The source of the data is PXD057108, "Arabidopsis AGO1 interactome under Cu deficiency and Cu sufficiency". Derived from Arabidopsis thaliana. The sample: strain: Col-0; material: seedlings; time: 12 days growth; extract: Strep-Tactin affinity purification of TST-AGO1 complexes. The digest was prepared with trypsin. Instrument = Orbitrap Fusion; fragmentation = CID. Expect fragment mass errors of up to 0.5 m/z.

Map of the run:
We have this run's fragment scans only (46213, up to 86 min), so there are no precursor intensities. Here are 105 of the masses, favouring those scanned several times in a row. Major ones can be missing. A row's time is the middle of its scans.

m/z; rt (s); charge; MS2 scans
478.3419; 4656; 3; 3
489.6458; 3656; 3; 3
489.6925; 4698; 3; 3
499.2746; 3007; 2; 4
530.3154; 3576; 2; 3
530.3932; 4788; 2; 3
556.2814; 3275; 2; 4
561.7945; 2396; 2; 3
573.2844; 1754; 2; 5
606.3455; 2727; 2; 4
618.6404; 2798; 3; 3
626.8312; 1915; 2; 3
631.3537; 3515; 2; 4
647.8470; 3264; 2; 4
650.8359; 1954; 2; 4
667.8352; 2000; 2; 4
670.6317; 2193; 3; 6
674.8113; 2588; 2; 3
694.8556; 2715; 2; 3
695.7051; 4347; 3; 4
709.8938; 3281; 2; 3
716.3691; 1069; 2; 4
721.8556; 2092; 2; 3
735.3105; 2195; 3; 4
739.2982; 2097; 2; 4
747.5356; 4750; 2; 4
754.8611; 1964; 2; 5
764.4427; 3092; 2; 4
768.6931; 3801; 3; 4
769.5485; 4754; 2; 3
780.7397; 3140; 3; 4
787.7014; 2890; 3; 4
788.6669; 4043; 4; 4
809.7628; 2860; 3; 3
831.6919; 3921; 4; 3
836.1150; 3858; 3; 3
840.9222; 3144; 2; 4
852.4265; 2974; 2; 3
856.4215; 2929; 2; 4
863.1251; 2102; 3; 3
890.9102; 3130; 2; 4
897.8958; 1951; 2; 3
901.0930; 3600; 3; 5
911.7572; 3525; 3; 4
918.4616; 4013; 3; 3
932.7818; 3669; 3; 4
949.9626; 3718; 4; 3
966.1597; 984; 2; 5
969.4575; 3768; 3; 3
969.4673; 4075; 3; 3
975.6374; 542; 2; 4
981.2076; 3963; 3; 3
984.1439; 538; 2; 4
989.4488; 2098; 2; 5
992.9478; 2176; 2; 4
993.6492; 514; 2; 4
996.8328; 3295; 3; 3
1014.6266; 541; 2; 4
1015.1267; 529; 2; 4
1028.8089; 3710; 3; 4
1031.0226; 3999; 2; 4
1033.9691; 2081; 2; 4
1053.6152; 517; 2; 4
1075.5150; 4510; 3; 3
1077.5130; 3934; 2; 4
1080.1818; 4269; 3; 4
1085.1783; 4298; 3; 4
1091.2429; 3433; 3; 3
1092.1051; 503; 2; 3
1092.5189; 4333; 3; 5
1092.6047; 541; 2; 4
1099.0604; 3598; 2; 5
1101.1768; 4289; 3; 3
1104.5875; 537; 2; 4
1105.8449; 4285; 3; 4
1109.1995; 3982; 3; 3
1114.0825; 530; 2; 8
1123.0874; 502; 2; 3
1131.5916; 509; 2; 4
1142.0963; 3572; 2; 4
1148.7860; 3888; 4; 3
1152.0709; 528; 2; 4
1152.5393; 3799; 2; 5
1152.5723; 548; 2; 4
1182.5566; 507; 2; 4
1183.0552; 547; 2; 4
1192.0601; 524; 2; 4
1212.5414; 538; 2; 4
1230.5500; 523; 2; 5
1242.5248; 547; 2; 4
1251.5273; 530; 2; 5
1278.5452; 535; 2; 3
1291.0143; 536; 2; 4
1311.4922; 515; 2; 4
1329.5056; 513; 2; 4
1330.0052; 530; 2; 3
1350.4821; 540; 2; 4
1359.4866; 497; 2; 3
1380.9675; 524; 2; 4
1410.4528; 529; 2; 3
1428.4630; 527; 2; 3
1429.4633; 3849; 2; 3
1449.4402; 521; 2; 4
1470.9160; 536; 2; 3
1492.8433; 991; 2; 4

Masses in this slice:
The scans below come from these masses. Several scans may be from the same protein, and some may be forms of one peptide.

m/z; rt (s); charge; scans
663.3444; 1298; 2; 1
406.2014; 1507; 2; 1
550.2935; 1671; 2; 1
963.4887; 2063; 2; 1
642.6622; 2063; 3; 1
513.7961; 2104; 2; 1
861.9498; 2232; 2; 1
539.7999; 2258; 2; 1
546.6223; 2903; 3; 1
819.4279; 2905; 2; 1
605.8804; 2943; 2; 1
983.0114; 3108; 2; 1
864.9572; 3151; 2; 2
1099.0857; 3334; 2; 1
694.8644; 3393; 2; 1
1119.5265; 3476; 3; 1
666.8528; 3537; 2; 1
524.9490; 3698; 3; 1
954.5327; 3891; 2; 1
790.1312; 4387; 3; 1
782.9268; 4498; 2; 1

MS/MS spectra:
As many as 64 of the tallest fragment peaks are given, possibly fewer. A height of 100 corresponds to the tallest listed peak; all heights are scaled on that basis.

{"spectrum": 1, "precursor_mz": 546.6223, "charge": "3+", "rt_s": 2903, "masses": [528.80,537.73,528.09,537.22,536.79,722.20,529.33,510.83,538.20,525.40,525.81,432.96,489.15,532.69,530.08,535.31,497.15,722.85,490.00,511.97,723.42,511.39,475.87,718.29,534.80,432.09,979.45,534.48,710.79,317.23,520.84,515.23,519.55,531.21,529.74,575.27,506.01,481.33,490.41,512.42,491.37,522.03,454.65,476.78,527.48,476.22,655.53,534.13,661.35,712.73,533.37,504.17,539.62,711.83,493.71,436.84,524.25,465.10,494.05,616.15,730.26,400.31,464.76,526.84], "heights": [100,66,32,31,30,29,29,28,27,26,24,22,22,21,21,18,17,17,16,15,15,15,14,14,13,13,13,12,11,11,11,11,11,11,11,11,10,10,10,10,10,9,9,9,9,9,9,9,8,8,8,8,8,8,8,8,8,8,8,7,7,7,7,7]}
Assignment: SQLVHEVDALGGDIGK
Conf.: 0.99
Source protein: tRNA uridine 5-carboxymethylaminomethyl modification enzyme C-terminal subdomain domain-containing protein (AXX17_At2g08580, A0A178VS88)
Assigned peaks: 317.23 y3+, 432.09 y4+, 489.15 y5+, 730.26 y8+, 537.73 y11++, 655.53 y13++, 454.65 b8++, 979.45 b9+, 490.41 b9++, 575.27 b11++, 661.35 b13++, 400.31 a4+

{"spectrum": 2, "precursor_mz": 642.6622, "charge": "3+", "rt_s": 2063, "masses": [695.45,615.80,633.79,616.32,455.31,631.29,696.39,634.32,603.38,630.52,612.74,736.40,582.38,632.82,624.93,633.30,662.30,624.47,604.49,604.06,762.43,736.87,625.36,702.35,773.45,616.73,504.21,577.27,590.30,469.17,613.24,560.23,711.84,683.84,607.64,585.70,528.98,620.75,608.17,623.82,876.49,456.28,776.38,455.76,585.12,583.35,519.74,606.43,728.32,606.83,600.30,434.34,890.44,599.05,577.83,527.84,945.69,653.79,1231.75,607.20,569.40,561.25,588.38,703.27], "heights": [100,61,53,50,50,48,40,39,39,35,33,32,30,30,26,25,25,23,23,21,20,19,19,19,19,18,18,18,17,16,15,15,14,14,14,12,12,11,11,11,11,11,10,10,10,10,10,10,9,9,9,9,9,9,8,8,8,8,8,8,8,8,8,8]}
Assignment: RGQIPGGNSNGDAVVEVEK
Conf.: 0.99
Source protein: DEAD-box ATP-dependent RNA helicase 8 (RH8, Q8RXK6)
Assigned peaks: 504.21 y4+, 603.38 y5+, 702.35 y6+, 773.45 y7+, 945.69 y9+, 631.29 y12++, 736.40 y15++, 455.31 b4+, 434.34 b9++, 519.74 b11++, 577.27 b12++, 612.74 b13++, 662.30 b14++, 711.84 b15++, 776.38 b16++, 890.44 b18++, 762.43 b8-H2O+, 703.27 y6+ isotope

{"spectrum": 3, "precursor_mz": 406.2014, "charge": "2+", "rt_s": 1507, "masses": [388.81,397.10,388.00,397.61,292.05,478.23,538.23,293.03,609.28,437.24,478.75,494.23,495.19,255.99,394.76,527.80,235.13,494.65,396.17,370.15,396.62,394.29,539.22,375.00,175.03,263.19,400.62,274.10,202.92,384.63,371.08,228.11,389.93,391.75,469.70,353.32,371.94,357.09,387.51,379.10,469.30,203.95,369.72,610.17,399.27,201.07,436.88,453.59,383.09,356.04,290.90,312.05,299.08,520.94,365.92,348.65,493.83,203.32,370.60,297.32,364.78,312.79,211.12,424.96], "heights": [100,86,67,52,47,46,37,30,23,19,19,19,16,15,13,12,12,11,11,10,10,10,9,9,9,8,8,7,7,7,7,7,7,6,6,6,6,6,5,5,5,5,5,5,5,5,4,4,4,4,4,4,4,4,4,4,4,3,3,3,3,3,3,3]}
Assignment: DSATYVR
Conf.: 0.99
Source protein: Bifunctional protein FolD 4, chloroplastic (FOLD4, O65271)
Assigned peaks: 437.24 y3+, 538.23 y4+, 609.28 y5+, 202.92 b2+, 375.00 b4+, 255.99 b3-H2O+, 357.09 b4-H2O+, 175.03 y1+ or a2+, 397.10 p-H2O++, 539.22 y4+ isotope, 610.17 y5+ isotope

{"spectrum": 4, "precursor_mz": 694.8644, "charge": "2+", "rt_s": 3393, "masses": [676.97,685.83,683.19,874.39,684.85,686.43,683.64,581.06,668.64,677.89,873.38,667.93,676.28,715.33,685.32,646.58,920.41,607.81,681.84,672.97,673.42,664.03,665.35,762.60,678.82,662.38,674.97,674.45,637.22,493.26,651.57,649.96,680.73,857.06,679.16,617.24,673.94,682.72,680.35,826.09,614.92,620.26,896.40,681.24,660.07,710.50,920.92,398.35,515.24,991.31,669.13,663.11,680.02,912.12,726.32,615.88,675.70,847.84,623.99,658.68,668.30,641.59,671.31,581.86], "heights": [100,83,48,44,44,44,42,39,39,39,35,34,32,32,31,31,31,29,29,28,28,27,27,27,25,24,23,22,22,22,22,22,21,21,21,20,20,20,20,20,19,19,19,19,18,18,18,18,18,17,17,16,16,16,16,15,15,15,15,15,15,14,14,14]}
Assignment: ANLVQAIDASMQK
Conf.: 0.45
Source protein: hypothetical protein (AXX17_At1g07700, A0A178W5B6), if the peptide is right
Assigned peaks: 493.26 y4+, 679.16 y6+, 991.31 y9+, 398.35 b4+, 710.50 b7+, 896.40 b9+, 685.83 p-H2O++

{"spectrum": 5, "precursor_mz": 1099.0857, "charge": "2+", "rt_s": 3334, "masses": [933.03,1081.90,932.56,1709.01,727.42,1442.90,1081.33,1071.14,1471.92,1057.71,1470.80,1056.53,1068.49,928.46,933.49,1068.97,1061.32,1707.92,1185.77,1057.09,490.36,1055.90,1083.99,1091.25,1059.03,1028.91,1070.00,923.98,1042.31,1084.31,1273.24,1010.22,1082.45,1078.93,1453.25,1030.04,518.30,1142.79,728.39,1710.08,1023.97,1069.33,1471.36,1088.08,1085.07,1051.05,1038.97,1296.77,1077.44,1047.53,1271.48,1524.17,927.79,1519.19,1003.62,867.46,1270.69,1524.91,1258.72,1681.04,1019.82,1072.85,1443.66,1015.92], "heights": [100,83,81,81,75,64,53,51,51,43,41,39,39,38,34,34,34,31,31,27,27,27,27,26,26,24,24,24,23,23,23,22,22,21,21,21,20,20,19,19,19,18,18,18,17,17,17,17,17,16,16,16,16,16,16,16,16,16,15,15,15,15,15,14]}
Assignment: GFERPSPIQEESIPIALTGR
Conf.: 0.90
Source protein: DEAD-box ATP-dependent RNA helicase 8 (RH8, Q8RXK6)
Assigned peaks: 727.42 y7+, 927.79 y9+, 1056.53 y10+, 1185.77 y11+, 1707.92 y16+, 932.56 y17++, 490.36 b4+, 1270.69 b11+, 1470.80 b13+, 1681.04 b15+, 1296.77 y12-NH3+, 867.46 b8-NH3+, 728.39 y7+ isotope

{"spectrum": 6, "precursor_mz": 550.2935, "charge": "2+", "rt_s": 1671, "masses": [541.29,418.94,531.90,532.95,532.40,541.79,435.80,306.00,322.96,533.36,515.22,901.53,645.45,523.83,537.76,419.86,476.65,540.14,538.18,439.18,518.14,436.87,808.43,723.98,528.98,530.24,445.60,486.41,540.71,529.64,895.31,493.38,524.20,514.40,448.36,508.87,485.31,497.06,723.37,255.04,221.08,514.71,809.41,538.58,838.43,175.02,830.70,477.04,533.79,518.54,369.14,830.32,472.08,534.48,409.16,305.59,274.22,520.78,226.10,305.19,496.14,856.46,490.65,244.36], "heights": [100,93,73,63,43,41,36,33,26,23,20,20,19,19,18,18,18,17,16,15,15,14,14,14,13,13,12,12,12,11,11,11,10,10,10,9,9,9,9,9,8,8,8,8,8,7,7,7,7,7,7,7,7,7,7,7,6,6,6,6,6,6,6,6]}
Assignment: FGSYSSVKPK
Conf.: 0.99
Source protein: Probable galactinol--sucrose galactosyltransferase 6 (RFS6, Q8RX87)
Assigned peaks: 244.36 y2+, 645.45 y6+, 808.43 y7+, 895.31 y8+, 448.36 y8++, 856.46 b8+, 226.10 y2-H2O+, 274.22 b3-H2O+, 524.20 b5-H2O+, 838.43 b8-H2O+, 541.29 p-H2O++, 809.41 y7+ isotope

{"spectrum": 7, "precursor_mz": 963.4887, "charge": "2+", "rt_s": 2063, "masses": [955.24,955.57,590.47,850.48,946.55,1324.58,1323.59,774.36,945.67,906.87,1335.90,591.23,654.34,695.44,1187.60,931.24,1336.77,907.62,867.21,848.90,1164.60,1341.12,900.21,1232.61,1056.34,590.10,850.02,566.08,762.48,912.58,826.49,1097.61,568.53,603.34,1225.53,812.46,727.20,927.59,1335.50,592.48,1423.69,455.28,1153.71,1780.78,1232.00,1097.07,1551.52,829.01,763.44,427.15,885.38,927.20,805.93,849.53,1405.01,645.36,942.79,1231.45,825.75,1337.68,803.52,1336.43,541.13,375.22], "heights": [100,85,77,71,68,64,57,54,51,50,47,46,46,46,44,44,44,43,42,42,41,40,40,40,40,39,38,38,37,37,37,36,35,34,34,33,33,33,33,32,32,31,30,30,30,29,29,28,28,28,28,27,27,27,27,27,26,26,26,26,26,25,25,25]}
The same neutral mass as scan 2, at another charge and at about the same time. Shared peaks include scan 2's b4+, y5+ and y9+.
Assignment: RGQIPGGNSNGDAVVEVEK
Conf.: 0.90
Source protein: DEAD-box ATP-dependent RNA helicase 8 (RH8, Q8RXK6)
Assigned peaks: 375.22 y3+, 603.34 y5+, 945.67 y9+, 885.38 y18++, 455.28 b4+, 867.21 b9+, 1323.59 b14+, 1551.52 b16+, 825.75 b17++, 849.53 b9-H2O+, 427.15 a4+, 955.24 p-NH3++

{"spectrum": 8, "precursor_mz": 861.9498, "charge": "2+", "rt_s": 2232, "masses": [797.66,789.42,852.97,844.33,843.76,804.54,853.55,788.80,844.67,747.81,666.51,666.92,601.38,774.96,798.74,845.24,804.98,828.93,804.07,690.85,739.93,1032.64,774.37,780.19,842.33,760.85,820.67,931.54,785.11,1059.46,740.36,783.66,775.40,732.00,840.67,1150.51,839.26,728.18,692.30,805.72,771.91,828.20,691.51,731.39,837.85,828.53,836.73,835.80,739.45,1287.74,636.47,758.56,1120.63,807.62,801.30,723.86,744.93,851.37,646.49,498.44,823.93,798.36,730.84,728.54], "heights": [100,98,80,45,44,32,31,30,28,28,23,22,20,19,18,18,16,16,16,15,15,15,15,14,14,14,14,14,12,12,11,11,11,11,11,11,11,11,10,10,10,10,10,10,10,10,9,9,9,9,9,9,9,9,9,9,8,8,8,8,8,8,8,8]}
Assignment: none found

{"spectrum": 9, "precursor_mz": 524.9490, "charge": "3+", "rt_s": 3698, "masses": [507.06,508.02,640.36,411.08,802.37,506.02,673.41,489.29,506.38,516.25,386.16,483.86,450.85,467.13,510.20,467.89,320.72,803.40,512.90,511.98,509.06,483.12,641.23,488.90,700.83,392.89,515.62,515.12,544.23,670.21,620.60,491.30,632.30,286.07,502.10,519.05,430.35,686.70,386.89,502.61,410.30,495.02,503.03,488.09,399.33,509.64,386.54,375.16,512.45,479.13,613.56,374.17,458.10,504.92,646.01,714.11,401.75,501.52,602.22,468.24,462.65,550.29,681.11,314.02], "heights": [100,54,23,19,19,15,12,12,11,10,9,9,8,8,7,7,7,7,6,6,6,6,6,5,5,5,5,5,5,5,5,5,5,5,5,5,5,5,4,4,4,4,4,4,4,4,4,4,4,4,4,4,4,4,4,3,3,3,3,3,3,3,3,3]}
Assignment: TALLQIMEENPVSK
Conf.: 0.99
Source protein: DEAD-box ATP-dependent RNA helicase 50 (RH50, Q8GUG7)
Assigned peaks: 430.35 y4+, 544.23 y5+, 673.41 y6+, 802.37 y7+, 286.07 b3+, 399.33 b4+, 640.36 b6+, 386.16 b7++, 450.85 b8++, 506.38 b9-H2O++, 641.23 b6+ isotope, 803.40 y7+ isotope

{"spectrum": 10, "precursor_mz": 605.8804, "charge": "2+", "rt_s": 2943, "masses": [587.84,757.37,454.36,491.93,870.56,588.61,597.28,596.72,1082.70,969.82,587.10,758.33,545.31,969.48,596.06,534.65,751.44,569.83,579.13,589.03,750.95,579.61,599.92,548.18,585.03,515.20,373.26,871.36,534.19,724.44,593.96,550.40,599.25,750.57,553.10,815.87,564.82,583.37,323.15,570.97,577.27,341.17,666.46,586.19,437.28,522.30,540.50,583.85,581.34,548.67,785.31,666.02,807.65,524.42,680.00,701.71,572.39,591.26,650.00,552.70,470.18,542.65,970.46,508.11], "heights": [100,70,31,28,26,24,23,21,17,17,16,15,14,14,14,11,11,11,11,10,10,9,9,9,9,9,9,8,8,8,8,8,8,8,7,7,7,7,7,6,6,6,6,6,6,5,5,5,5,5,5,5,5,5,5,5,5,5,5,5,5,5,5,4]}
Assignment: KLVLPDGSILR
Conf.: 0.99
Source protein: Probable galactinol--sucrose galactosyltransferase 6 (RFS6, Q8RX87)
Assigned peaks: 545.31 y5+, 757.37 y7+, 870.56 y8+, 969.48 y9+, 1082.70 y10+, 341.17 b3+, 454.36 b4+, 666.46 b6+, 437.28 b4-NH3+, 596.72 p-H2O++, 758.33 y7+ isotope

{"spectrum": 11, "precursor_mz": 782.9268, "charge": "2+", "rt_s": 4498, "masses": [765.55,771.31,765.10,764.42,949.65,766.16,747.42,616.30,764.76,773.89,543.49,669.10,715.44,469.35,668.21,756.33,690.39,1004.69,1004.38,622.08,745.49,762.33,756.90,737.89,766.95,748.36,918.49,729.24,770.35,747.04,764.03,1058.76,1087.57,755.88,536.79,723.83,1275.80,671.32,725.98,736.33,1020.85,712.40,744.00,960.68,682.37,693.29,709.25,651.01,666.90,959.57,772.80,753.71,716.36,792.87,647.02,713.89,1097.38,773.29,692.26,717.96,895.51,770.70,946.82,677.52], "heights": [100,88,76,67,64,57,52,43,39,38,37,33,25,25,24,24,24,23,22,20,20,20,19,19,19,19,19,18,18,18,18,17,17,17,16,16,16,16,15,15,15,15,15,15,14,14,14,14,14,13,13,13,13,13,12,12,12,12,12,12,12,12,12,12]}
Assignment: [-17.0265]-QILMFSATFPVTVK
Conf.: 0.90
Source protein: DEAD-box ATP-dependent RNA helicase 8 (RH8, Q8RXK6) (or a close relative)
Assigned peaks: 543.49 y5+, 690.39 y6+, 949.65 y9+, 469.35 b4+, 616.30 b5+, 756.33 b7-H2O+, 773.89 p-H2O++

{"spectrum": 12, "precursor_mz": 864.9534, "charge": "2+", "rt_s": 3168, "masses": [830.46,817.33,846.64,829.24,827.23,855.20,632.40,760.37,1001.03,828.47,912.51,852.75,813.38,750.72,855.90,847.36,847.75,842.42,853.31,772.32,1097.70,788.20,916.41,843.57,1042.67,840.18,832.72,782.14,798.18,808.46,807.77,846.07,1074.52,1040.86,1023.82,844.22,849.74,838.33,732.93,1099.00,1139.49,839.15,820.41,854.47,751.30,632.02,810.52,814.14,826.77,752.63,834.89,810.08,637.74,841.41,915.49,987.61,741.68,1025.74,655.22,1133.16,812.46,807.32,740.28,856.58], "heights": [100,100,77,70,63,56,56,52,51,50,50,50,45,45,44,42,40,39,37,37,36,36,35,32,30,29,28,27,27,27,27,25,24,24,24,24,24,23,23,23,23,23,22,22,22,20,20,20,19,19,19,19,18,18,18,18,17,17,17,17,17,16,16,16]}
Assignment: EADIIISAVGQPNM[+15.9949]VR
Conf.: 0.90
Source protein: Bifunctional protein FolD 4, chloroplastic (FOLD4, O65271)
Assigned peaks: 632.40 y5+, 760.37 y6+, 817.33 y7+, 916.41 y8+, 987.61 y9+, 1074.52 y10+, 655.22 b6+, 813.38 b8+, 912.51 b9+, 855.90 p-H2O++

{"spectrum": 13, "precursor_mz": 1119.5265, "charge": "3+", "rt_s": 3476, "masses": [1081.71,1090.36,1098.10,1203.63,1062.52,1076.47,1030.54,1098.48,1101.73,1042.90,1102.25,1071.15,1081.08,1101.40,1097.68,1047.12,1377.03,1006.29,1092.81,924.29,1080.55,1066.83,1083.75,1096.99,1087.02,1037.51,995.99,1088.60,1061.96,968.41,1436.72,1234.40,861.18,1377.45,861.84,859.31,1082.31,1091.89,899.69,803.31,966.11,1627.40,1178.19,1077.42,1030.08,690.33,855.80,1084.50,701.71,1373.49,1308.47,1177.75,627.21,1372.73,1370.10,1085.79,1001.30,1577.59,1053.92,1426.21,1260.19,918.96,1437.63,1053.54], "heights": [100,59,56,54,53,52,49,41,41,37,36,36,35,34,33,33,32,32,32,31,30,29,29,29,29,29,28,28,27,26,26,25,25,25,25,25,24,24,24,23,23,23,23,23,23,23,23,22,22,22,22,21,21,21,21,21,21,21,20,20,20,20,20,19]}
Assignment: VSNALEEFLVDC[+57.0215]SGDDNAEKTPETAFQNKK
Conf.: 0.90
Source protein: DEAD-box ATP-dependent RNA helicase 50 (RH50, Q8GUG7)
Assigned peaks: 1062.52 y9+, 861.18 y15++, 1177.75 y21++, 1234.40 y22++, 995.99 y26+++, 1377.45 b12+, 1097.68 b20++, 1084.50 b10-H2O+, 1088.60 b20-H2O++, 1436.72 y25++ or a13+

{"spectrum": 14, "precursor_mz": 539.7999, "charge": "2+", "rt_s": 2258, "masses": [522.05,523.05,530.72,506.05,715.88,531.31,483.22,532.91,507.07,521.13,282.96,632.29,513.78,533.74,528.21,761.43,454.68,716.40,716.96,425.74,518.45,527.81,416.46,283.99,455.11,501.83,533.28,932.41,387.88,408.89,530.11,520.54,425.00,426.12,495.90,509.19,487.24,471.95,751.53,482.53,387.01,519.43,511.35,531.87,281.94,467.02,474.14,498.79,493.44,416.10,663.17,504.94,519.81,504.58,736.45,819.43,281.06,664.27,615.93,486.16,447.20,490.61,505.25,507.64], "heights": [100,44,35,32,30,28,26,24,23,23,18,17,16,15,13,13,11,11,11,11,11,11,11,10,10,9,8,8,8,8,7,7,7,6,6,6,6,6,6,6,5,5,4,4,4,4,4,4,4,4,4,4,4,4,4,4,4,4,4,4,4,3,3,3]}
Assignment: LGFETDRLK
Conf.: 0.99
Source protein: tRNA uridine 5-carboxymethylaminomethyl modification enzyme C-terminal subdomain domain-containing protein (AXX17_At2g08580, A0A178VS88)
Assigned peaks: 416.46 y3+, 531.31 y4+, 632.29 y5+, 761.43 y6+, 454.68 y7++, 483.22 y8++, 447.20 b4+, 663.17 b6+, 819.43 b7+, 932.41 b8+, 530.72 p-H2O++

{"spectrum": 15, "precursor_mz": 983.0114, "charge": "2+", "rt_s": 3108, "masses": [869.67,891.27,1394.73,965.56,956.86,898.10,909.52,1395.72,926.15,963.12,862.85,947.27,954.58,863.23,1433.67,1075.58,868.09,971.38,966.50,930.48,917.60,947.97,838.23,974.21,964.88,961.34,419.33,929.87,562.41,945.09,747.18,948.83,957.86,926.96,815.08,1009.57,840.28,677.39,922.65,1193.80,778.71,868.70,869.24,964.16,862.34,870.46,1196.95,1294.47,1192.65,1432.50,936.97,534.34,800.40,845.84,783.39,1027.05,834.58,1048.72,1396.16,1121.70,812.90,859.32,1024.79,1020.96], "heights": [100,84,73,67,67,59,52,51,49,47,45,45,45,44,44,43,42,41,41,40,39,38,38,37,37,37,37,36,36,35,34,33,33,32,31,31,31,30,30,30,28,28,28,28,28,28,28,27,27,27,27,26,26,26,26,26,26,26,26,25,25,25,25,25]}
Assignment: IQVMVTTGGTSLKDDIMR
Conf.: 0.99
Source protein: DEAD-box ATP-dependent RNA helicase 8 (RH8, Q8RXK6)
Assigned peaks: 419.33 y3+, 534.34 y4+, 1192.65 y11+, 1394.73 y13+, 812.90 y15++, 862.34 y16++, 1075.58 b11+, 974.21 p-H2O++, 1395.72 y13+ isotope

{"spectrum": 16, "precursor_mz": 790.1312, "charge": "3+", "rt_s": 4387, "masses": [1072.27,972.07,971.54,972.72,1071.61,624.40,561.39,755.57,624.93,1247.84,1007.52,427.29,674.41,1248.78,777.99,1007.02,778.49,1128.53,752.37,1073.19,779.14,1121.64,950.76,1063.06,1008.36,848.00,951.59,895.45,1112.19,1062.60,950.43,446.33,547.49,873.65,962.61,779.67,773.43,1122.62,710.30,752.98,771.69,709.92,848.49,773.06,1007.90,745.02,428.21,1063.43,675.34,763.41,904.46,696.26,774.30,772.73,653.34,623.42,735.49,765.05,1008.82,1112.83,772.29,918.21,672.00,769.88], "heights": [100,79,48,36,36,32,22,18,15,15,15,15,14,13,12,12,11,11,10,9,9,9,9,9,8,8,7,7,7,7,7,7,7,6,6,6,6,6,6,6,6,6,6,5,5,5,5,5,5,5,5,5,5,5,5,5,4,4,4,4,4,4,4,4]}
Assignment: ILEAPVEQKLPSLYLLDSIVK
Conf.: 0.99
Source protein: Polyadenylation and cleavage factor homolog 4 (PCFS4, Q0WPF2)
Assigned peaks: 446.33 y4+, 561.39 y5+, 674.41 y6+, 950.76 y8+, 1247.84 y11+, 624.40 y11++, 745.02 y13++, 873.65 y15++, 971.54 y17++, 1007.52 y18++, 1071.61 y19++, 1128.53 y20++, 427.29 b4+, 623.42 b6+, 752.37 b7+, 1121.64 b10+, 709.92 b13++, 848.00 b15++, 675.34 y6+ isotope, 1122.62 b10+ isotope, 1248.78 y11+ isotope

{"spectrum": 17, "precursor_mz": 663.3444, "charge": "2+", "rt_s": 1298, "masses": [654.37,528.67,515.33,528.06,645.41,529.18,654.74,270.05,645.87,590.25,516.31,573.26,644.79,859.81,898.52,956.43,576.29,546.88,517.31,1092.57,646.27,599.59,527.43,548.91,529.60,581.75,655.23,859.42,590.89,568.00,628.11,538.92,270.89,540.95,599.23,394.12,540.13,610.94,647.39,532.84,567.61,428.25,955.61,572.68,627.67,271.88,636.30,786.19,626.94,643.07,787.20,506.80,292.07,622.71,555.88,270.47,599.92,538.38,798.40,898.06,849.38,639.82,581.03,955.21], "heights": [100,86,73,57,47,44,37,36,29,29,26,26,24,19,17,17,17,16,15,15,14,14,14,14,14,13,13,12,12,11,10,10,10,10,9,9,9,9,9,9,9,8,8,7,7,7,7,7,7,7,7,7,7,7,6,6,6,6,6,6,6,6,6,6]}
Assignment: LREEELQGHSK
Conf.: 0.98
Source protein: DEAD-box ATP-dependent RNA helicase 50 (RH50, Q8GUG7)
Assigned peaks: 428.25 y4+, 798.40 y7+, 528.67 y9++, 270.05 b2+, 528.06 b4+, 898.52 b7+, 955.61 b8+, 1092.57 b9+, 538.38 y5-H2O+, 654.37 p-H2O++

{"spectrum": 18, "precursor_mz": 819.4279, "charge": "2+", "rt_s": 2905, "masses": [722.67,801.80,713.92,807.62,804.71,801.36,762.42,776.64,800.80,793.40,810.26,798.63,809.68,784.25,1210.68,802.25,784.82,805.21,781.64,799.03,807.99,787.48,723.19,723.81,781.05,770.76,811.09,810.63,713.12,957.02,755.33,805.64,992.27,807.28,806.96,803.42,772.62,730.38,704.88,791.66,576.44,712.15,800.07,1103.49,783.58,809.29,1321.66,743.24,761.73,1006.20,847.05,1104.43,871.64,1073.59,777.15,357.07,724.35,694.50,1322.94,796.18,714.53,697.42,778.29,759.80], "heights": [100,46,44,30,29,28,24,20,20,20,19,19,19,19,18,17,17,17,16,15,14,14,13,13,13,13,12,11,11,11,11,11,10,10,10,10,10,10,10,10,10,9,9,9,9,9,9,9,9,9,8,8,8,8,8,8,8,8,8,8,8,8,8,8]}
Assignment: SQLVHEVDALGGDIGK
Conf.: 0.90
Source protein: tRNA uridine 5-carboxymethylaminomethyl modification enzyme C-terminal subdomain domain-containing protein (AXX17_At2g08580, A0A178VS88)
Assigned peaks: 730.38 y8+, 1073.59 y11+, 1210.68 y12+, 694.50 b6+, 793.40 b7+, 1321.66 b13+

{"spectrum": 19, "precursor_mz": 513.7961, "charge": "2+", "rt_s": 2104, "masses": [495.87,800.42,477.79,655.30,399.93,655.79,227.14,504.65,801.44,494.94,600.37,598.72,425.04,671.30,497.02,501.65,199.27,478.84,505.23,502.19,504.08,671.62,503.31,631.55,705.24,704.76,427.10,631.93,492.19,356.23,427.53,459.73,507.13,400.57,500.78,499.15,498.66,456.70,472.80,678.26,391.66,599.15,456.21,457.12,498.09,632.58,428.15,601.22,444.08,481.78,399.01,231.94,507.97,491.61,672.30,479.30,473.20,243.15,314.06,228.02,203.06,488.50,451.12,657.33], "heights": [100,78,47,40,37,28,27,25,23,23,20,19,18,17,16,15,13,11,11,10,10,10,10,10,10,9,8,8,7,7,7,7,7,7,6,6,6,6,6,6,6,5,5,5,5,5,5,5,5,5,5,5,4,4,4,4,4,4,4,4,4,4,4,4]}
Assignment: ILEAPVEQK
Conf.: 0.99
Source protein: Polyadenylation and cleavage factor homolog 4 (PCFS4, Q0WPF2)
Assigned peaks: 503.31 y4+, 600.37 y5+, 671.30 y6+, 800.42 y7+, 227.14 b2+, 356.23 b3+, 199.27 a2+, 504.65 p-H2O++, 601.22 y5+ isotope, 801.44 y7+ isotope

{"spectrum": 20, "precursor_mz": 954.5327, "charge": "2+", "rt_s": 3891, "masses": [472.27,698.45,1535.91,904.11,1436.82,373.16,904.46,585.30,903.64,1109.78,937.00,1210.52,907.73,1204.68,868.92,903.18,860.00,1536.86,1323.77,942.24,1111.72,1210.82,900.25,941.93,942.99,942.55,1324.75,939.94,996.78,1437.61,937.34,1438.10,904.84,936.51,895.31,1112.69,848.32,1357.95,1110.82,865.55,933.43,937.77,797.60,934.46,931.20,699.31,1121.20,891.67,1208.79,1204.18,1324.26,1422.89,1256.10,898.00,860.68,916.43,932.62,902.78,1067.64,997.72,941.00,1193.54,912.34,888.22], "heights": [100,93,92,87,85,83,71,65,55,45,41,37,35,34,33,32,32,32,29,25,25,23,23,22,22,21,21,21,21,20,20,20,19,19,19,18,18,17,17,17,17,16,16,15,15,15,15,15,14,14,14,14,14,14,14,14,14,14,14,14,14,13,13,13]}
Assignment: IDQDNNVIQAVIIVPTR
Conf.: 0.99
Source protein: DEAD-box ATP-dependent RNA helicase 8 (RH8, Q8RXK6)
Assigned peaks: 373.16 y3+, 585.30 y5+, 698.45 y6+, 797.60 y7+, 868.92 y8+, 996.78 y9+, 1109.78 y10+, 1208.79 y11+, 898.00 y16++, 912.34 b8+, 1111.72 b10+, 1210.52 b11+, 1323.77 b12+, 1535.91 b14+, 1193.54 b11-NH3+, 472.27 b4+ or y4+, 1436.82 y13+ or b13+, 699.31 y6+ isotope, 997.72 y9+ isotope, 1110.82 y10+ isotope, 1112.69 b10+ isotope, 1536.86 b14+ isotope

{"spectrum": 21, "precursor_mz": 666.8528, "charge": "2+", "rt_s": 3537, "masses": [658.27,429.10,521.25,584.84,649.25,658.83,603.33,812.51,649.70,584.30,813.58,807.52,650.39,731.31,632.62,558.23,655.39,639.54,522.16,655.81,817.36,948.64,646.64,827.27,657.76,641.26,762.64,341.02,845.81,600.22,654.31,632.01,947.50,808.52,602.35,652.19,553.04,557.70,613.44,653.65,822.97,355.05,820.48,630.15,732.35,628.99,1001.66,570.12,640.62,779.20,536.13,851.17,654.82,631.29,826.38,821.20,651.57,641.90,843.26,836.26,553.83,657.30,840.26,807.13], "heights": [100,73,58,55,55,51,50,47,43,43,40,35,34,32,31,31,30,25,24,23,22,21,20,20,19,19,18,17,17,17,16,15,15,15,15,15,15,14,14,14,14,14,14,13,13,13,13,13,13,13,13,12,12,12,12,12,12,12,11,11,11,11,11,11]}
Assignment: AFLGGRPLPEEF
Conf.: 0.75
Source protein: Serine carboxypeptidase-like 46 (SCPL46, Q8VY01), if the peptide is right
Assigned peaks: 521.25 y4+, 731.31 y6+, 1001.66 y9+, 558.23 y10++, 602.35 b6+, 812.51 b8+, 584.30 b6-H2O+ or b11++, 658.27 p-H2O++, 522.16 y4+ isotope, 732.35 y6+ isotope

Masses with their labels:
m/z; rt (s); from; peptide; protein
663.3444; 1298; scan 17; LREEELQGHSK; RH50
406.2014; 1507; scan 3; DSATYVR; FOLD4
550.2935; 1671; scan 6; FGSYSSVKPK; RFS6
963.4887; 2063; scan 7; RGQIPGGNSNGDAVVEVEK; RH8
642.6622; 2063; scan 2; RGQIPGGNSNGDAVVEVEK; RH8
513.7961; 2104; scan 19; ILEAPVEQK; PCFS4
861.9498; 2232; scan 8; unknown; -
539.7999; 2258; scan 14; LGFETDRLK; tRNA uridine 5-carboxymethylaminomethyl modification enzyme C-terminal subdomain domain-containing protein (A0A178VS88)
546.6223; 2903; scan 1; SQLVHEVDALGGDIGK; tRNA uridine 5-carboxymethylaminomethyl modification enzyme C-terminal subdomain domain-containing protein (A0A178VS88)
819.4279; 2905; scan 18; SQLVHEVDALGGDIGK; tRNA uridine 5-carboxymethylaminomethyl modification enzyme C-terminal subdomain domain-containing protein (A0A178VS88)
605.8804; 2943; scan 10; KLVLPDGSILR; RFS6
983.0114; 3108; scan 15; IQVMVTTGGTSLKDDIMR; RH8
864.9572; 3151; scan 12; EADIIISAVGQPNM[+15.9949]VR; FOLD4
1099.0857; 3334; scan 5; GFERPSPIQEESIPIALTGR; RH8
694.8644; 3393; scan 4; ANLVQAIDASMQK (only a guess); hypothetical protein (A0A178W5B6), if the peptide is right
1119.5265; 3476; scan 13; VSNALEEFLVDC[+57.0215]SGDDNAEKTPETAFQNKK; RH50
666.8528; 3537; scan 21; AFLGGRPLPEEF (uncertain); SCPL46, if the peptide is right
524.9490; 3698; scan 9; TALLQIMEENPVSK; RH50
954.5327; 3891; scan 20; IDQDNNVIQAVIIVPTR; RH8
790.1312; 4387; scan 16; ILEAPVEQKLPSLYLLDSIVK; PCFS4
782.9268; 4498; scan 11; [-17.0265]-QILMFSATFPVTVK; RH8 (or a close relative)

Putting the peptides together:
- Scans 1, 14 and 18: 2 peptides of tRNA uridine 5-carboxymethylaminomethyl modification enzyme C-terminal subdomain domain-containing protein (AXX17_At2g08580, A0A178VS88). These scans cover residues 522-537 and 656-664 of its 1122 residues.
- Scans 2, 5, 7, 11, 15 and 20: 5 peptides of DEAD-box ATP-dependent RNA helicase 8 (RH8, Q8RXK6). These scans cover residues 75-93, 150-169, 193-209, 228-245 and 306-319 of its 505 residues. 1 of the peptides could also come from a close relative.
- Scans 3 and 12: 2 peptides of Bifunctional protein FolD 4, chloroplastic (FOLD4, O65271). These scans cover residues 112-118 and 270-285 of its 360 residues.
- Scans 6 and 10: 2 peptides of Probable galactinol--sucrose galactosyltransferase 6 (RFS6, Q8RX87). These scans cover residues 518-528 and 699-708 of its 749 residues.
- Scans 9, 13 and 17: 3 peptides of DEAD-box ATP-dependent RNA helicase 50 (RH50, Q8GUG7). These scans cover residues 436-446 and 594-637 of its 781 residues.
- Scans 16 and 19: 2 peptides of Polyadenylation and cleavage factor homolog 4 (PCFS4, Q0WPF2). These scans cover residues 109-129 of its 808 residues.